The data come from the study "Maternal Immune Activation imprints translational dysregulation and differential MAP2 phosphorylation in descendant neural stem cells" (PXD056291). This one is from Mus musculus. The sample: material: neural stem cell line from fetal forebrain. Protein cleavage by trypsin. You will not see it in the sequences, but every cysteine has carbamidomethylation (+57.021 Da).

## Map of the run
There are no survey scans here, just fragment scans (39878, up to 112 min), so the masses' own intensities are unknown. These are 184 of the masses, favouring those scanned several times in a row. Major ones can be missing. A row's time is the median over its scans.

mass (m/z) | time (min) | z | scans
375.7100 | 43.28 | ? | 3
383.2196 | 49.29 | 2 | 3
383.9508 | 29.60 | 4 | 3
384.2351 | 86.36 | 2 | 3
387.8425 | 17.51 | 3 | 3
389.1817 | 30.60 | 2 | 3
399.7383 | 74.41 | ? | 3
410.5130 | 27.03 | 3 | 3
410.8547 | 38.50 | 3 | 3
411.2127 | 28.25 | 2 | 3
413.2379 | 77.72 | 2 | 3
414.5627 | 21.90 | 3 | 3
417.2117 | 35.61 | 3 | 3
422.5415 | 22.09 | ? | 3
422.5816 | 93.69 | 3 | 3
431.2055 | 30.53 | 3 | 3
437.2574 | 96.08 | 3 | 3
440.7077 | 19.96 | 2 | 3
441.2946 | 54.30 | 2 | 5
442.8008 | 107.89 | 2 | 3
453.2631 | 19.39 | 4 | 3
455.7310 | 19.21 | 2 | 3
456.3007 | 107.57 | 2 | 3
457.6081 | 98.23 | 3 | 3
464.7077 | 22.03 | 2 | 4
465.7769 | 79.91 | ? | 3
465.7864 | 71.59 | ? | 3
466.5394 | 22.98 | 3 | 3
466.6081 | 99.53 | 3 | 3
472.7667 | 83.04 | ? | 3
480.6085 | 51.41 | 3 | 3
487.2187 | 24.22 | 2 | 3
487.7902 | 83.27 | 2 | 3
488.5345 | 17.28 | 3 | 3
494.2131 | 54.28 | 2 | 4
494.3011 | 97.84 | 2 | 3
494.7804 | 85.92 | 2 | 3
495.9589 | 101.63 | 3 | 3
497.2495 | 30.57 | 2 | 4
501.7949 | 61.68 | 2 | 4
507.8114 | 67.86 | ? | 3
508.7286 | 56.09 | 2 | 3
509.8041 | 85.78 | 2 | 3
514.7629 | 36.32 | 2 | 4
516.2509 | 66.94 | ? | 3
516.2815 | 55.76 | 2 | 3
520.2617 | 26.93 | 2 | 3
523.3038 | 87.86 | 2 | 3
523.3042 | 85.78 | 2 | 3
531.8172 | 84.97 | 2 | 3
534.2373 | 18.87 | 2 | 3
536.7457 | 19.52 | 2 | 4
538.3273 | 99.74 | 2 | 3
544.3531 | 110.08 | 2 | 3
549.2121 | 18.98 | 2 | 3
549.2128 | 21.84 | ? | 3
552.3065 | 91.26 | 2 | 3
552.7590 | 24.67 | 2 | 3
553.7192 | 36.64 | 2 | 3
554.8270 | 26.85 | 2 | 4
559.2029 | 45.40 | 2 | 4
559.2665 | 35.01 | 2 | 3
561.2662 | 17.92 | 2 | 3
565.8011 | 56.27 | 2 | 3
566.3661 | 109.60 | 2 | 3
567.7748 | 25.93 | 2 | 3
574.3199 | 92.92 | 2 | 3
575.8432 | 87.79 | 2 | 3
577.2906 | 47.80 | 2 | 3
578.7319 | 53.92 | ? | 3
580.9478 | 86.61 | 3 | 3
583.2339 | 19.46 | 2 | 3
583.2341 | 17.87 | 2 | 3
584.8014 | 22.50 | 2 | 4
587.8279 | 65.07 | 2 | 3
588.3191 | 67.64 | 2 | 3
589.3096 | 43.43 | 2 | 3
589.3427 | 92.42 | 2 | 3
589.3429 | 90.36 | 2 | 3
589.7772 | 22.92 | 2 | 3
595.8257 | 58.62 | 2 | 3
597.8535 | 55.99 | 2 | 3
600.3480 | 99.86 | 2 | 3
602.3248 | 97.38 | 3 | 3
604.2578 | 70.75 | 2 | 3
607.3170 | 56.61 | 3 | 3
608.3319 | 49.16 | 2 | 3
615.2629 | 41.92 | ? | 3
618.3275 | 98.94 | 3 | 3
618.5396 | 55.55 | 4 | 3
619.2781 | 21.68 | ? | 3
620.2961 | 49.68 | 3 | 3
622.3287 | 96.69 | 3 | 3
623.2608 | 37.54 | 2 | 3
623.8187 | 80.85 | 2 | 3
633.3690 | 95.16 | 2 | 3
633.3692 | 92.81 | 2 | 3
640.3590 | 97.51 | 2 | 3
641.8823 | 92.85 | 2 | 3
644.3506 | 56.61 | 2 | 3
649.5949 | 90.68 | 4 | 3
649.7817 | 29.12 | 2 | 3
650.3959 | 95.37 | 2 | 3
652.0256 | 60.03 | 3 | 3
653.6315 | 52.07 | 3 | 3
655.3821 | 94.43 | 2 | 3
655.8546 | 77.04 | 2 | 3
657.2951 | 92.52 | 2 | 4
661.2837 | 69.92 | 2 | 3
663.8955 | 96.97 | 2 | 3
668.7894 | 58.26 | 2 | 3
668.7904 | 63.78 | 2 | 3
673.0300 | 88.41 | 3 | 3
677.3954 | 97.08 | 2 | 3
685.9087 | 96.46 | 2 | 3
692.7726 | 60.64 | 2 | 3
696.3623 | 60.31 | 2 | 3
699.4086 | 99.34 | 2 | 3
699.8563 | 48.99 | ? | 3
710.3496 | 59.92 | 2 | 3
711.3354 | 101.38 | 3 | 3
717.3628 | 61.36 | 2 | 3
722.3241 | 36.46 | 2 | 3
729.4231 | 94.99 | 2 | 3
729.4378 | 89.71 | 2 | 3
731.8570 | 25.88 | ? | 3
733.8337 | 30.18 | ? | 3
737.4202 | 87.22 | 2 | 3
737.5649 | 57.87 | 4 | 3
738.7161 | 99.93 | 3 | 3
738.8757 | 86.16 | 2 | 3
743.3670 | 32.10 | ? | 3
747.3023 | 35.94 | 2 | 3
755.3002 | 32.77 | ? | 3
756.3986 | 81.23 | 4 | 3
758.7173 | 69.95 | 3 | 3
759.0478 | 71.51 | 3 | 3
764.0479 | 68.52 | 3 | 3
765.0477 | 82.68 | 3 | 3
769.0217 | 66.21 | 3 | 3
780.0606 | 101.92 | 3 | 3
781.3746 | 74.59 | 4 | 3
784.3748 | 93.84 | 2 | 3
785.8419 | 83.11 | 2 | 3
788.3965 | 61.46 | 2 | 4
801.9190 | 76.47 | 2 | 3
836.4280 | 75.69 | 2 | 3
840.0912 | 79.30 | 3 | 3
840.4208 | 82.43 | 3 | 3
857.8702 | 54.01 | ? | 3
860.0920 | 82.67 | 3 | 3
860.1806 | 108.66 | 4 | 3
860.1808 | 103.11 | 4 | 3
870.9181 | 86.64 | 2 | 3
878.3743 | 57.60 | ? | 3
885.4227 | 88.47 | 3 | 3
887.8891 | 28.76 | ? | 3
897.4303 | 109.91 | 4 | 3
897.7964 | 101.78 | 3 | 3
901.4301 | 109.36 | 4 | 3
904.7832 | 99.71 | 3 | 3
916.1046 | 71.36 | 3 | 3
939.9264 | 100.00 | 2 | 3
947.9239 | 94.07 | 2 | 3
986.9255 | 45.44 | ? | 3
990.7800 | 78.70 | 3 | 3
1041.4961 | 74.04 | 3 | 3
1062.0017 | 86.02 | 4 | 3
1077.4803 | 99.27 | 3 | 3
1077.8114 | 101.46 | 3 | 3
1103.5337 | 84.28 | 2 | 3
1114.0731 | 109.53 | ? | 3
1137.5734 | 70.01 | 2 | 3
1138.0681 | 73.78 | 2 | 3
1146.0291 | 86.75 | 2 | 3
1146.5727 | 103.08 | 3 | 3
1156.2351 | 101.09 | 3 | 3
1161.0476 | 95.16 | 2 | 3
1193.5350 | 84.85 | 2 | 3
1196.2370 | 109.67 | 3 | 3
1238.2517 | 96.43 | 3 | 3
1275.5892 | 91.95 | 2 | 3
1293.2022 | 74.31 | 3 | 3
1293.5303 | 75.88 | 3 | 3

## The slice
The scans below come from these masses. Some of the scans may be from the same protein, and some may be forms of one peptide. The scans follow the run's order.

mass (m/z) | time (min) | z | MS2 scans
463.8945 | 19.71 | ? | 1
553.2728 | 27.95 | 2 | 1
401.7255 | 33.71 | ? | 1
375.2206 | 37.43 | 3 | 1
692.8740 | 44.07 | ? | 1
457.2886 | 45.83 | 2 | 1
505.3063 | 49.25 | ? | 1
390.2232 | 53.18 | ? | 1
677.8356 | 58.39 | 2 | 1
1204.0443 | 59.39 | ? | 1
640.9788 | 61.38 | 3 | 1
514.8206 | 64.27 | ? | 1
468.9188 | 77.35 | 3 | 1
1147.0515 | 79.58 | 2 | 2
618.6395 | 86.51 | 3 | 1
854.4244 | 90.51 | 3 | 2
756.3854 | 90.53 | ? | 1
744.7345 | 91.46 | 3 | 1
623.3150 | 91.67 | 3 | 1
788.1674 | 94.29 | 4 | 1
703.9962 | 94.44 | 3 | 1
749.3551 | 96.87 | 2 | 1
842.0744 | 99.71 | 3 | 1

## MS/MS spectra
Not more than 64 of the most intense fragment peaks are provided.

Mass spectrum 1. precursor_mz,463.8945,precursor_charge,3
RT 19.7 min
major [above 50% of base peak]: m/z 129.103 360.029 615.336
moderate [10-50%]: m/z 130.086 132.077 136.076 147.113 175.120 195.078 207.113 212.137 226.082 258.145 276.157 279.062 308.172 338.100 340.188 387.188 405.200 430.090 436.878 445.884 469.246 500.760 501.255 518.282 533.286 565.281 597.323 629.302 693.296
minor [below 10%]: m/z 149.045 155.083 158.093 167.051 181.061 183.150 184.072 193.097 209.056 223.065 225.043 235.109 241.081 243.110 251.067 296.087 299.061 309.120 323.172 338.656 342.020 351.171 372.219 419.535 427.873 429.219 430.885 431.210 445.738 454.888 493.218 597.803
Peptide matches: {"NQEQM[Oxidation]KPLEEK": 0.99}
From: 26S proteasome regulatory subunit 4 (Psmc1, P62192)
Explained peaks: 129.103 y1-H2O, 130.086 y1-NH3, 147.113 y1, 226.082 b2-NH3, 243.110 b2, 258.145 y2-H2O, 276.157 y2, 308.172 y5(2+), 340.188 internal PLE, 372.219 y6(2+), 387.188 y3-H2O, 405.200 y3, 445.738 y7(2+), 500.760 y8-H2O(2+), 501.255 y4-NH3, 518.282 y4, 565.281 y9-H2O(2+), 597.323 y5-H2O, 615.336 y5

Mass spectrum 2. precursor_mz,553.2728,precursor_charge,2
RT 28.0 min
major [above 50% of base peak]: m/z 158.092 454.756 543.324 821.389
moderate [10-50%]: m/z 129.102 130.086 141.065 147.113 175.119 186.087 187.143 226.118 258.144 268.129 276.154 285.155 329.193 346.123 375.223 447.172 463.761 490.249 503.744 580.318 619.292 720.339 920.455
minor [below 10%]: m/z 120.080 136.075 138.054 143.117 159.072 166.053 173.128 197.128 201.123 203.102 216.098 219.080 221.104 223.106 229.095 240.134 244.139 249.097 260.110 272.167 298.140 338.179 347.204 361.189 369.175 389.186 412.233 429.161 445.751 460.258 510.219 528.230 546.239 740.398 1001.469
Peptide matches: {"NAVTTEDVEK": 0.99}
From: Phosphoserine aminotransferase (Psat1, Q99K85)
Explained peaks: 129.102 y1-H2O, 130.086 y1-NH3, 147.113 y1, 158.092 a2, 173.128 internal VT-CO, 186.087 b2, 201.123 internal VT, 203.102 internal TT, 258.144 y2-H2O, 268.129 b3-NH3, 276.154 y2, 285.155 b3, 346.123 internal TED, 369.175 b4-NH3, 375.223 y3, 447.172 internal TTED, 490.249 y4, 619.292 y5, 720.339 y6, 821.389 y7, 920.455 y8

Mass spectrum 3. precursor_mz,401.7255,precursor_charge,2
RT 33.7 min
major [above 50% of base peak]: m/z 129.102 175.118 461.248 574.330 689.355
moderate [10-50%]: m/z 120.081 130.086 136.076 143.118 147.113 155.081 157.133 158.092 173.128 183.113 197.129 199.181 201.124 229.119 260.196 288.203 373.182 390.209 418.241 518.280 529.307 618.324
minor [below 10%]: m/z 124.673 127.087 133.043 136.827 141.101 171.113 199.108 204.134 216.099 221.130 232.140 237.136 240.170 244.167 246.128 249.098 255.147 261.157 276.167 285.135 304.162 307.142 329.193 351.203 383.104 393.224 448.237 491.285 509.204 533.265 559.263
Peptide matches: {"IDIANTR": 0.99}
From: Synaptosomal-associated protein 23 (Snap23, O09044)
Explained peaks: 158.092 y1-NH3, 175.118 y1, 201.124 a2, 216.099 internal NT, 229.119 b2, 276.167 y2, 373.182 y3-NH3, 390.209 y3, 461.248 y4, 574.330 y5, 689.355 y6

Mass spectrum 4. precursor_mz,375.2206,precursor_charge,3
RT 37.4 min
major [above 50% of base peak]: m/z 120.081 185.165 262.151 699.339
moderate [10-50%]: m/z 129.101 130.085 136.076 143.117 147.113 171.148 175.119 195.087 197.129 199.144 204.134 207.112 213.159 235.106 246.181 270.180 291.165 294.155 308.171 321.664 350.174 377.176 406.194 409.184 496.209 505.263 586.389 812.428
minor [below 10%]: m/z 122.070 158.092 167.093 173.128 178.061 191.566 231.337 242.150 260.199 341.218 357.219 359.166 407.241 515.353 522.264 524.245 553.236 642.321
Peptide matches: {"VLVLHGGVSDK": 0.85, "VLVLGHGVSDK": 0.10}
From: Serine/threonine-protein phosphatase with EF-hands 2 (Ppef2, O35385)
Explained peaks for the first candidate: 129.101 y1-H2O, 130.085 y1-NH3, 147.113 y1, 185.165 a2, 213.159 b2, 308.171 internal LHG, 350.174 y7(2+), 407.241 internal VLHG, 505.263 y5, 699.339 y7, 812.428 y8

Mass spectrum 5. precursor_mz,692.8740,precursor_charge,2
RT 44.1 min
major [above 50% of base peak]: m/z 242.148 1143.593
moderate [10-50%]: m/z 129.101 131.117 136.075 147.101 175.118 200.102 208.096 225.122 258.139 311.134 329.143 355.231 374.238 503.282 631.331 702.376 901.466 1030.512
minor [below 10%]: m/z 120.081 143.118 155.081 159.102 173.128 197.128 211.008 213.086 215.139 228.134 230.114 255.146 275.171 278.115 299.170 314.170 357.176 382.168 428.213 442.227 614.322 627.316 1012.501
Peptide matches: {"LQLEAQAQEVQK": 0.99}
From: Small ribosomal subunit protein mS26 (Mrps26, Q80ZS3)
Explained peaks: 129.101 y1-H2O, 200.102 internal AQ, 225.122 b2-NH3, 228.134 internal VQ, 242.148 b2, 258.139 y2-NH3, 275.171 y2, 311.134 internal EAQ-H2O, 314.170 internal LEA, 329.143 internal EAQ, 355.231 b3, 357.176 internal QEV, 374.238 y3, 428.213 internal AQEV, 442.227 y8-H2O(2+), 503.282 y4, 627.316 y11-H2O(2+), 631.331 y5, 702.376 y6, 901.466 y8, 1012.501 y9-H2O, 1030.512 y9, 1143.593 y10

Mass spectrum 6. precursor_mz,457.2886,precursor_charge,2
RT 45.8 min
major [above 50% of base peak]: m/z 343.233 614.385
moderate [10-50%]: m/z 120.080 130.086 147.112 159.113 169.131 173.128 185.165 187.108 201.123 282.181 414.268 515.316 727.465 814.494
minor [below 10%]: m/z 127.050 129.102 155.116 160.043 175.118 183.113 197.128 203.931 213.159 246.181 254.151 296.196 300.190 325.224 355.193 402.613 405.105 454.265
Peptide matches: {"VSLVTAPVK": 0.99}
From: Reticulon-1 (Rtn1, Q8K0T0)
Explained peaks: 129.102 y1-H2O, 130.086 y1-NH3, 147.112 y1, 159.113 a2, 169.131 internal PV-CO, 173.128 internal SL-CO, 183.113 internal SL-H2O, 185.165 internal LV-CO, 187.108 b2, 197.128 internal PV, 201.123 internal SL, 213.159 internal LV, 246.181 y2, 282.181 b3-H2O, 300.190 b3, 325.224 y3-H2O, 343.233 y3, 414.268 y4, 515.316 y5, 614.385 y6, 727.465 y7, 814.494 y8

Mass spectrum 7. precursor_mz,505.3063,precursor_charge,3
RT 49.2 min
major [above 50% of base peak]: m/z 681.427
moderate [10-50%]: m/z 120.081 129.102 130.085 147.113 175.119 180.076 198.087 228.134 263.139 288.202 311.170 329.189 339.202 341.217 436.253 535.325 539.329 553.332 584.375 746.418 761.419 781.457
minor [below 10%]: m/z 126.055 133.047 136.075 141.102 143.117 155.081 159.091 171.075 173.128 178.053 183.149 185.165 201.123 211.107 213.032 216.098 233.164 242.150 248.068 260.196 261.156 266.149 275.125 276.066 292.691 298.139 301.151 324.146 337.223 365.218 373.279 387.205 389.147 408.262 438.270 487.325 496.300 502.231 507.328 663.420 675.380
Peptide matches: {"INIPPQRGPRPIR": 0.45, "none of these": 0.55}
From: Ras GTPase-activating protein-binding protein 1 (G3bp1, P97855), if the peptide is right
Explained peaks: 175.119 y1, 211.107 b2-NH3, 228.134 b2, 288.202 y2, 341.217 b3, 438.270 b4, 507.328 a5, 535.325 b5

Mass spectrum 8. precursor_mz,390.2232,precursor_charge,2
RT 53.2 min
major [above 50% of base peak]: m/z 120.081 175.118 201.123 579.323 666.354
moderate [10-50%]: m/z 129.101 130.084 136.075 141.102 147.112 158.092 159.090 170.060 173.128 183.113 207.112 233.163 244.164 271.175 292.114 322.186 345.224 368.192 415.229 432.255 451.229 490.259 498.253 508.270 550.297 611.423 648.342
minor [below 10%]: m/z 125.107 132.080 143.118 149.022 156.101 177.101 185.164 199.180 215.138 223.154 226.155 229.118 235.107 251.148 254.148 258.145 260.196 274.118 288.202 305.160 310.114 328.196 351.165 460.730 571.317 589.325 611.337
Peptide matches: {"LSFSGLR": 0.99}
From: Plectin (Plec, Q9QXS1) (or a close relative)
Explained peaks: 120.081 F immonium, 158.092 y1-NH3, 173.128 a2, 175.118 y1, 183.113 b2-H2O, 201.123 b2, 207.112 internal SF-CO, 235.107 internal SF, 258.145 internal SGL, 271.175 y2-NH3, 288.202 y2, 328.196 y3-NH3, 345.224 y3, 415.229 y4-NH3, 432.255 y4, 579.323 y5, 648.342 y6-H2O, 666.354 y6

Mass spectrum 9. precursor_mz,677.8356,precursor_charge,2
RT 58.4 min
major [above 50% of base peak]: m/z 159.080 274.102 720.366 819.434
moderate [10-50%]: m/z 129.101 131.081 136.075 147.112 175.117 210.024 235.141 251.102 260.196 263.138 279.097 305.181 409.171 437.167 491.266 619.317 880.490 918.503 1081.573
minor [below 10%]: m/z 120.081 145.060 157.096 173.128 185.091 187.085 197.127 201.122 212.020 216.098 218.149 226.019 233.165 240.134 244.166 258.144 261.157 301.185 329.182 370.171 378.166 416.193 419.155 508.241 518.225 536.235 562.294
Peptide matches: {"SADYVVTGAWSAK": 0.99}
From: Phosphoserine aminotransferase (Psat1, Q99K85)
Explained peaks: 129.101 y1-H2O, 131.081 a2, 136.075 Y immonium, 147.112 y1, 201.122 y2-NH3, 218.149 y2, 240.134 internal VTG-H2O, 251.102 internal DY-CO, 258.144 internal VTG, 263.138 internal YV, 274.102 b3, 279.097 internal DY, 305.181 y3, 329.182 internal VTGA, 378.166 internal DYV, 409.171 a4, 416.193 internal TGAW, 419.155 b4-H2O, 437.167 b4, 491.266 y4, 508.241 a5, 518.225 b5-H2O, 536.235 b5, 562.294 y5, 619.317 y6, 720.366 y7, 819.434 y8, 918.503 y9, 1081.573 y10

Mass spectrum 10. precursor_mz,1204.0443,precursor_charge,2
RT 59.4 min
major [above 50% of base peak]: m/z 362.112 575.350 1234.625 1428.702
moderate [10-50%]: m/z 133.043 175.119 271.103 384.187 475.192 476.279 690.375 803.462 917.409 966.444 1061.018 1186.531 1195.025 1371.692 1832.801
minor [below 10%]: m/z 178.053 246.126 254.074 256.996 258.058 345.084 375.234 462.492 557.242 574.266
Peptide matches: {"NSCIVCNMGHSNTEIDVTSLR": 0.99}
From: S-adenosylhomocysteine hydrolase-like protein 1 (Ahcyl1, Q80SW1)
Explained peaks: 133.043 C(cam) immonium, 175.119 y1, 345.084 b3-NH3, 362.112 b3, 375.234 y3, 475.192 b4, 476.279 y4, 557.242 b5-NH3, 574.266 b5, 575.350 y5, 690.375 y6, 803.462 y7, 917.409 y16(2+), 1195.025 p-H2O(2+), 1234.625 y11, 1371.692 y12, 1428.702 y13

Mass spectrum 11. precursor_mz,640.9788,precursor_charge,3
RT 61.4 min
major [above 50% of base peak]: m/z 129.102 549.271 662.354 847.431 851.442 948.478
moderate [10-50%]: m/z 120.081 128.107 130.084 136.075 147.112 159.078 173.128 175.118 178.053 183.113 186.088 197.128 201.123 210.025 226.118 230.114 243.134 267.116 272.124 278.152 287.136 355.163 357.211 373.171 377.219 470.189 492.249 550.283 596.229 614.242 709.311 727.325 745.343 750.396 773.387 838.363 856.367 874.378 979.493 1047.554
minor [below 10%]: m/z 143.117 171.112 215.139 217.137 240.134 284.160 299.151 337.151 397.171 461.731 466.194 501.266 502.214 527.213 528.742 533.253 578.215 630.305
Peptide matches: {"EDKDGSLEVTGQLGDVMK": 0.99}
From: Lon protease homolog, mitochondrial (Lonp1, Q8CGK3)
Explained peaks: 129.102 y1-H2O, 130.084 y1-NH3, 143.117 internal LG-CO, 147.112 y1, 171.112 internal LG, 173.128 internal SL-CO, 183.113 internal SL-H2O, 186.088 internal GQ, 201.123 internal SL, 215.139 internal LE-CO, 243.134 internal LE, 272.124 internal GDV, 278.152 y2, 287.136 internal TGQ, 355.163 b3-H2O, 373.171 b3, 377.219 y3, 470.189 b4-H2O, 492.249 y4, 527.213 b5-H2O, 528.742 b10-H2O(2+), 549.271 y5, 614.242 b6-H2O, 662.354 y6, 727.325 b7-H2O, 745.343 b7, 773.387 y7-NH3, 847.431 y8, 856.367 b8-H2O, 874.378 b8, 948.478 y9, 1047.554 y10

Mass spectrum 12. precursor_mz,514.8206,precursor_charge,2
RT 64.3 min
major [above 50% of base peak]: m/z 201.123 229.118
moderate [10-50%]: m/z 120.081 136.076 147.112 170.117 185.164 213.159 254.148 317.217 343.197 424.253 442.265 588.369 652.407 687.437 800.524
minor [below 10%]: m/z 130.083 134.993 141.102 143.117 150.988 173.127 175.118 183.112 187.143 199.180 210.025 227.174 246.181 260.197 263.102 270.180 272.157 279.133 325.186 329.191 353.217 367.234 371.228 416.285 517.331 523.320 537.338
Peptide matches: {"DLIVATVAVK": 0.99}
From: Bifunctional purine biosynthesis protein ATIC (Atic, Q9CWJ9)
Explained peaks: 147.112 y1, 185.164 internal IV-CO, 199.180 internal LI-CO, 201.123 a2, 213.159 internal IV, 227.174 internal LI, 229.118 b2, 246.181 y2, 270.180 internal VAV, 317.217 y3, 343.197 internal ATVA, 371.228 internal VATV, 416.285 y4, 517.331 y5, 588.369 y6, 687.437 y7, 800.524 y8

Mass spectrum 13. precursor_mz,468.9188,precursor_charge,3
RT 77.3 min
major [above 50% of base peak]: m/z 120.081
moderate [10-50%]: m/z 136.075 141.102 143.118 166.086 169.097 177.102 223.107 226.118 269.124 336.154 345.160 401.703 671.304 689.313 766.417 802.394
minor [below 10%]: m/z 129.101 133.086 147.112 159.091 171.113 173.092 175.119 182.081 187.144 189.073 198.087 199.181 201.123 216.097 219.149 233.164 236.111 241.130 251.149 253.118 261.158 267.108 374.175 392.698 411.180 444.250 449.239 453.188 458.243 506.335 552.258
Peptide matches: {"EHWVHILVPAGF": 0.99}
From: NADH dehydrogenase [ubiquinone] 1 beta subcomplex subunit 1 (Ndufb1, P0DN34)
Explained peaks: 120.081 F immonium, 141.102 internal PA-CO, 159.091 W immonium, 166.086 y1, 169.097 internal PA, 223.107 y2, 226.118 internal PAG, 251.149 internal HI, 267.108 b2, 336.154 b5-H2O(2+), 345.160 b5(2+), 392.698 b6-H2O(2+), 401.703 b6(2+), 449.239 b7-H2O(2+), 453.188 b3, 458.243 b7(2+), 552.258 b4, 671.304 b5-H2O, 689.313 b5, 802.394 b6

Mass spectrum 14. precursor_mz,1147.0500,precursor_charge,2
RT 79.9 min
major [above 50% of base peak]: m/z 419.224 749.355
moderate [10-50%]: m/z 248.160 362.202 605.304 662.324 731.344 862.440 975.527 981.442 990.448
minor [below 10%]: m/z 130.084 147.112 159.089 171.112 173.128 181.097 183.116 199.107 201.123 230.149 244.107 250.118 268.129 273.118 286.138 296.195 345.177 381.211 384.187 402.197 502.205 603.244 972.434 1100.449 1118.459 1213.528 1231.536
Peptide matches: no confident match

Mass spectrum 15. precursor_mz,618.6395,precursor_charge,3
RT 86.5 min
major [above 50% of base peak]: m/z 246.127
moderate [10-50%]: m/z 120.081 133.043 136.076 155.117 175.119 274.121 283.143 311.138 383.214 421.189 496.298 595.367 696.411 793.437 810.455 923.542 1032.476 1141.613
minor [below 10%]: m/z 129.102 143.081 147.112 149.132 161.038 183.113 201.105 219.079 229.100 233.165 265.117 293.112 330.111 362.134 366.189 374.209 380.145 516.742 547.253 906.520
Peptide matches: {"CLFYESMLNTVLHAR": 0.99}
From: Protein arginine N-methyltransferase 1 (Prmt1, Q9JIF0)
Explained peaks: 120.081 F immonium, 133.043 a1, 136.076 Y immonium, 175.119 y1, 219.079 internal SM, 246.127 a2, 265.117 internal YE-CO, 274.121 b2, 283.143 internal FY-CO, 293.112 internal YE, 311.138 internal FY, 362.134 internal YES-H2O, 366.189 y3-NH3, 380.145 internal YES, 383.214 y3, 421.189 b3, 496.298 y4, 595.367 y5, 696.411 y6, 793.437 y7-NH3, 810.455 y7, 906.520 y8-NH3, 923.542 y8, 1141.613 y10

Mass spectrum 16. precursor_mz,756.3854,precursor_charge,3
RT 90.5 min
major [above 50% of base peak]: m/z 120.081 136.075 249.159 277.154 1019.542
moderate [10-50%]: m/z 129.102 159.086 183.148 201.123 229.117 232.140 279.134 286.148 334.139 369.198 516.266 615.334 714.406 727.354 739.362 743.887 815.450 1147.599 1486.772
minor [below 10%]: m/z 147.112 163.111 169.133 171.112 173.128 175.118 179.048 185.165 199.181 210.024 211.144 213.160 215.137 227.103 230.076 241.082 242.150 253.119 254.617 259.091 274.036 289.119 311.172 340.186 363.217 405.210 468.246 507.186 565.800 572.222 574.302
Peptide matches: {"YLVEEFPLEQGFTVVFHGR": 0.99}
From: 1-phosphatidylinositol 4,5-bisphosphate phosphodiesterase delta-4 (Plcd4, Q8K3R3)
Explained peaks: 120.081 F immonium, 136.075 Y immonium, 173.128 internal TV-CO, 175.118 y1, 183.148 internal PL-CO, 185.165 internal LV-CO, 201.123 internal TV, 211.144 internal PL, 213.160 internal LV, 229.117 internal VE, 232.140 y2, 241.082 internal EE-H2O, 249.159 a2, 259.091 internal EE, 277.154 b2, 340.186 internal PLE, 369.198 y3, 405.210 internal GFTV, 468.246 internal PLEQ, 516.266 y4, 574.302 y10(2+), 615.334 y5, 714.406 y6, 743.887 y13(2+), 815.450 y7, 1019.542 y9, 1147.599 y10, 1486.772 y13

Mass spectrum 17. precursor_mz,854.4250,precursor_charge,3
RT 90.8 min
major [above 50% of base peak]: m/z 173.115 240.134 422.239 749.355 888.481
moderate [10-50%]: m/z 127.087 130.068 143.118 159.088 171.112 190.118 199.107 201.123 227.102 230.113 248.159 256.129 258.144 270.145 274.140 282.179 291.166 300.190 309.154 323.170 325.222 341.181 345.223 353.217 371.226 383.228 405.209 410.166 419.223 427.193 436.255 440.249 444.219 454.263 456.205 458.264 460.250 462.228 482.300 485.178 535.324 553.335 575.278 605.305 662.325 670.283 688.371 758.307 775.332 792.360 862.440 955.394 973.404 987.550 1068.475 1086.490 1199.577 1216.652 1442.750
Peptide matches: {"SLAELQRALAGEVGM[Oxidation]SNELDDVAR via the M+1 peak": 0.45, "none of these": 0.55}
From: Dynein, axonemal, heavy chain 10 (Dnah10, D3YYQ8), if the peptide is right
Explained peaks: 173.115 y3(2+), 201.123 b2, 345.223 y3, 460.250 y4, 575.278 y5

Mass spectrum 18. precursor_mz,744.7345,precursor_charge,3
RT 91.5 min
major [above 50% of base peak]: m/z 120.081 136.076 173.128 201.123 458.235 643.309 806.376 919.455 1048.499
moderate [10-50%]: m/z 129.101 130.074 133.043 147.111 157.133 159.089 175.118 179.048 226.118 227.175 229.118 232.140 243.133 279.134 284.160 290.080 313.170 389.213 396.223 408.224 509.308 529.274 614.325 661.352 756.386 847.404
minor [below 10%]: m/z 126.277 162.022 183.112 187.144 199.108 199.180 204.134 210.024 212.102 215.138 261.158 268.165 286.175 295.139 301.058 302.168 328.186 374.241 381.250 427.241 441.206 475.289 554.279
Peptide matches: {"SITATTQALALIELYNAPEGR": 0.99}
From: S-adenosylhomocysteine hydrolase-like protein 1 (Ahcyl1, Q80SW1) (or a close relative)
Explained peaks: 136.076 Y immonium, 173.128 a2, 175.118 y1, 183.112 b2-H2O, 187.144 internal IT-CO, 199.180 internal LI-CO, 201.123 b2, 215.138 internal IT, 227.175 internal LI, 232.140 y2, 243.133 internal IE, 268.165 internal ITA-H2O, 284.160 b3-H2O, 286.175 internal ITA, 302.168 b3, 441.206 y4-NH3, 458.235 y4, 529.274 y5, 643.309 y6, 756.386 b8-H2O, 806.376 y7, 919.455 y8, 1048.499 y9

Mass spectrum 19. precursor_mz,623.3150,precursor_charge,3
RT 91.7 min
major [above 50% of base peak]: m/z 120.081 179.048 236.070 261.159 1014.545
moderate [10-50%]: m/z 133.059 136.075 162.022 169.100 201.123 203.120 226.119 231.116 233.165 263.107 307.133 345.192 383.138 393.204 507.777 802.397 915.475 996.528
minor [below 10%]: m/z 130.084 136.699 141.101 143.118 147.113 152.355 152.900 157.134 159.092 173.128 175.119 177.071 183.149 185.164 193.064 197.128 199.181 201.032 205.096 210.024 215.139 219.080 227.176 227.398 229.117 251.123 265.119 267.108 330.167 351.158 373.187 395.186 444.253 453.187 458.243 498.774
Relative to scan 13, this peptide measures about 463.19 Da heavier. The peaks in common include scan 13's b2, b3, b6 and b7(2+).
Peptide matches: {"EHWVHILVPAGFVFGC": 0.99}
From: NADH dehydrogenase [ubiquinone] 1 beta subcomplex subunit 1 (Ndufb1, P0DN34)
Explained peaks: 120.081 F immonium, 159.092 W immonium, 179.048 y1, 197.128 internal VP, 199.181 internal IL-CO, 205.096 internal GF, 226.119 internal PAG, 227.176 internal IL, 236.070 y2, 267.108 b2, 373.187 internal PAGF, 383.138 y3, 453.187 b3, 458.243 b7(2+), 498.774 b8-H2O(2+), 507.777 b8(2+), 802.397 b6, 915.475 b7, 1014.545 b8

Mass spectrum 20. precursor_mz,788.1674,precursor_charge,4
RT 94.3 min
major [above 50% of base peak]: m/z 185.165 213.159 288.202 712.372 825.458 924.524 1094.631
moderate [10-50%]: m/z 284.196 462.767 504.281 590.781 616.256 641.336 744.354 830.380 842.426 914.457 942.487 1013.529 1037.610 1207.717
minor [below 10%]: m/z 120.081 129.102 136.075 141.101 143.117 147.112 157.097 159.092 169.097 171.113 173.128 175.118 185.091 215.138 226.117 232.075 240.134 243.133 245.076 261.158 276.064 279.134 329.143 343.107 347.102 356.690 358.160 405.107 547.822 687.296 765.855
Peptide matches: {"IVAPSGSTADKVVIEACDELGIVLAHTDLR": 0.90}
From: Bifunctional purine biosynthesis protein ATIC (Atic, Q9CWJ9)
Explained peaks: 141.101 internal AP-CO, 143.117 internal VA-CO, 157.097 internal PS-CO, 169.097 internal AP, 171.113 internal VA, 175.118 y1, 185.091 internal PS, 185.165 a2, 213.159 b2, 215.138 internal IE-CO, 232.075 internal AC, 243.133 internal IE, 245.076 internal DE, 276.064 internal CD, 284.196 b3, 288.202 y2, 329.143 internal PSGS, 347.102 internal ACD, 356.690 y6(2+), 358.160 internal DEL, 405.107 internal CDE, 462.767 y8(2+), 504.281 y4, 547.822 y10(2+), 641.336 y5, 712.372 y6, 825.458 y7, 924.524 y8, 1037.610 y9, 1094.631 y10, 1207.717 y11

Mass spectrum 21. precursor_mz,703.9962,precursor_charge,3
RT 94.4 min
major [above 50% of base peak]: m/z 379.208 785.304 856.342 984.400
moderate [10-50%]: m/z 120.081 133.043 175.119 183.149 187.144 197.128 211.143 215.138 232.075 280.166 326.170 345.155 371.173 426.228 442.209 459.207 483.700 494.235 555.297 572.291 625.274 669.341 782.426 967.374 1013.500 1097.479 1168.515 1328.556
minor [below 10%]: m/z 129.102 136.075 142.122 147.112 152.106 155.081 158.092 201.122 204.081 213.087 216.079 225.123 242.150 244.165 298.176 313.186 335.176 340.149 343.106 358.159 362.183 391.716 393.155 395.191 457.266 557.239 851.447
Peptide matches: {"ITEIDPICALQACMDGFR": 0.99}
From: S-adenosylhomocysteine hydrolase-like protein 1 (Ahcyl1, Q80SW1)
Explained peaks: 120.081 F immonium, 133.043 C(cam) immonium, 158.092 y1-NH3, 175.119 y1, 183.149 internal PI-CO, 187.144 a2, 197.128 b2-H2O, 204.081 internal CA-CO, 211.143 internal PI, 213.087 internal DP, 215.138 b2, 232.075 internal CA, 242.150 internal LQ, 313.186 internal ALQ, 326.170 b3-H2O, 340.149 internal EID-H2O, 358.159 internal EID, 362.183 y3-NH3, 371.173 internal PIC, 379.208 y3, 393.155 y6(2+), 442.209 internal PICA, 457.266 b4, 459.207 internal TEID, 483.700 y8-H2O(2+), 494.235 y4, 555.297 internal PICAL, 572.291 b5, 625.274 y5, 669.341 b6, 782.426 b7, 785.304 y6, 856.342 y7, 967.374 y8-NH3, 984.400 y8, 1013.500 b9, 1097.479 y9, 1168.515 y10, 1328.556 y11

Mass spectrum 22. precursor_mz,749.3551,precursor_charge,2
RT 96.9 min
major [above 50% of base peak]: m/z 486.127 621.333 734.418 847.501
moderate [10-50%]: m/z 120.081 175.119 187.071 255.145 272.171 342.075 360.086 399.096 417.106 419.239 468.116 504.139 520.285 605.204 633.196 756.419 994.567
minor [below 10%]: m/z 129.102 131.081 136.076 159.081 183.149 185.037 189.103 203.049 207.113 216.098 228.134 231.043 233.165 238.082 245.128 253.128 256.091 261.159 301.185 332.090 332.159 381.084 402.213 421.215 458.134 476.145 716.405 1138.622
Peptide matches: unassigned

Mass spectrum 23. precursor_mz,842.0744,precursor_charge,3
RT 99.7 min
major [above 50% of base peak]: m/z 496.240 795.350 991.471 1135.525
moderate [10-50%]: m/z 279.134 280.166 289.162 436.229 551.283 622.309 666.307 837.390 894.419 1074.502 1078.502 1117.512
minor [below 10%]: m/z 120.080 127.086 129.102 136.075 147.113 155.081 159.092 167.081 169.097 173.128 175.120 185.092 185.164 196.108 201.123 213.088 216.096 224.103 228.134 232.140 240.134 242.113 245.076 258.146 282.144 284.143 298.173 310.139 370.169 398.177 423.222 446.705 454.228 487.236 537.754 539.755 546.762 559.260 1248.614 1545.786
Peptide matches: {"[Acetyl]-AAPPDLQDEPLSLGSPGSQWFGGR": 0.99}
From: Reticulon-1 (Rtn1, Q8K0T0)
Explained peaks: 120.080 F immonium, 127.086 internal PG-CO, 155.081 internal PG, 159.092 W immonium, 167.081 b2-H2O, 169.097 internal AP, 173.128 internal LS-CO, 175.120 y1, 185.092 b2, 201.123 internal LS, 213.088 internal PD, 216.096 internal SQ, 224.103 internal GSP-H2O, 232.140 y2, 240.134 internal SLG-H2O, 242.113 internal GSP, 245.076 internal DE, 258.146 internal SLG, 282.144 b3, 289.162 y3, 310.139 internal PPD, 370.169 internal PGSQ, 423.222 internal PPDL, 436.229 y4, 454.228 internal PDLQ, 487.236 y9-H2O(2+), 496.240 y9(2+), 539.755 y10(2+), 551.283 internal PPDLQ, 559.260 y11-H2O(2+), 622.309 y5, 666.307 internal PPDLQD, 894.419 y8, 991.471 y9, 1078.502 y10, 1117.512 y11-H2O, 1135.525 y11, 1248.614 y12, 1545.786 y15

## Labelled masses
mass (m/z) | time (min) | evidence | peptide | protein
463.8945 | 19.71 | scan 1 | NQEQM[Oxidation]KPLEEK | Psmc1
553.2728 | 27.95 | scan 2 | NAVTTEDVEK | Psat1
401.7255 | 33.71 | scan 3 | IDIANTR | Snap23
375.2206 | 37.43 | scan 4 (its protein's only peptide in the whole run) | VLVLHGGVSDK | Ppef2 (rests on one peptide)
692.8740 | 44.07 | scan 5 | LQLEAQAQEVQK | Mrps26
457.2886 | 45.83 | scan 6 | VSLVTAPVK | Rtn1
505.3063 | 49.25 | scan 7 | INIPPQRGPRPIR (only a guess) | G3bp1, if the peptide is right
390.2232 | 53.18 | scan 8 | LSFSGLR | Plec (or a close relative)
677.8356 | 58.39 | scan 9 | SADYVVTGAWSAK | Psat1
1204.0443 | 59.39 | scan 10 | NSCIVCNMGHSNTEIDVTSLR | Ahcyl1
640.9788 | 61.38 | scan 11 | EDKDGSLEVTGQLGDVMK | Lonp1
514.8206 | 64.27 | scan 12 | DLIVATVAVK | Atic
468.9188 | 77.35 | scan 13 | EHWVHILVPAGF | Ndufb1
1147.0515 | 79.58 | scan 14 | unknown | -
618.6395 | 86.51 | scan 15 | CLFYESMLNTVLHAR | Prmt1
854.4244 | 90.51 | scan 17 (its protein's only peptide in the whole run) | SLAELQRALAGEVGM[Oxidation]SNELDDVAR via the M+1 peak (only a guess) | Dnah10, if the peptide is right (rests on one peptide)
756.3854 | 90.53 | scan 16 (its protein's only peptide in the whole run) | YLVEEFPLEQGFTVVFHGR | Plcd4 (rests on one peptide)
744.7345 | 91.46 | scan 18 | SITATTQALALIELYNAPEGR | Ahcyl1 (or a close relative)
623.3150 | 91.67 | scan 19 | EHWVHILVPAGFVFGC | Ndufb1
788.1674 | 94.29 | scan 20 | IVAPSGSTADKVVIEACDELGIVLAHTDLR | Atic
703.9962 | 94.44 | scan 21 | ITEIDPICALQACMDGFR | Ahcyl1
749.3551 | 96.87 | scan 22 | unknown | -
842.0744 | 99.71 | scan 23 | [Acetyl]-AAPPDLQDEPLSLGSPGSQWFGGR | Rtn1

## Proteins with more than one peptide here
- Scans 2 and 9: 2 peptides of Phosphoserine aminotransferase (Psat1, Q99K85). These scans cover residues 98-110 and 347-356 of its 370 residues.
- Scans 6 and 23: 2 peptides of Reticulon-1 (Rtn1, Q8K0T0). These scans cover residues 2-25 and 274-282 of its 780 residues.
- Scans 10, 18 and 21: 3 peptides of S-adenosylhomocysteine hydrolase-like protein 1 (Ahcyl1, Q80SW1). These scans cover residues 339-356, 390-410 and 456-476 of its 530 residues. 1 of the peptides could also come from a close relative.
- Scans 12 and 20: 2 peptides of Bifunctional purine biosynthesis protein ATIC (Atic, Q9CWJ9). These scans cover residues 417-426 and 559-588 of its 592 residues.
- Scans 13 and 19: 2 peptides of NADH dehydrogenase [ubiquinone] 1 beta subcomplex subunit 1 (Ndufb1, P0DN34). These scans cover residues 9-24 of its 57 residues.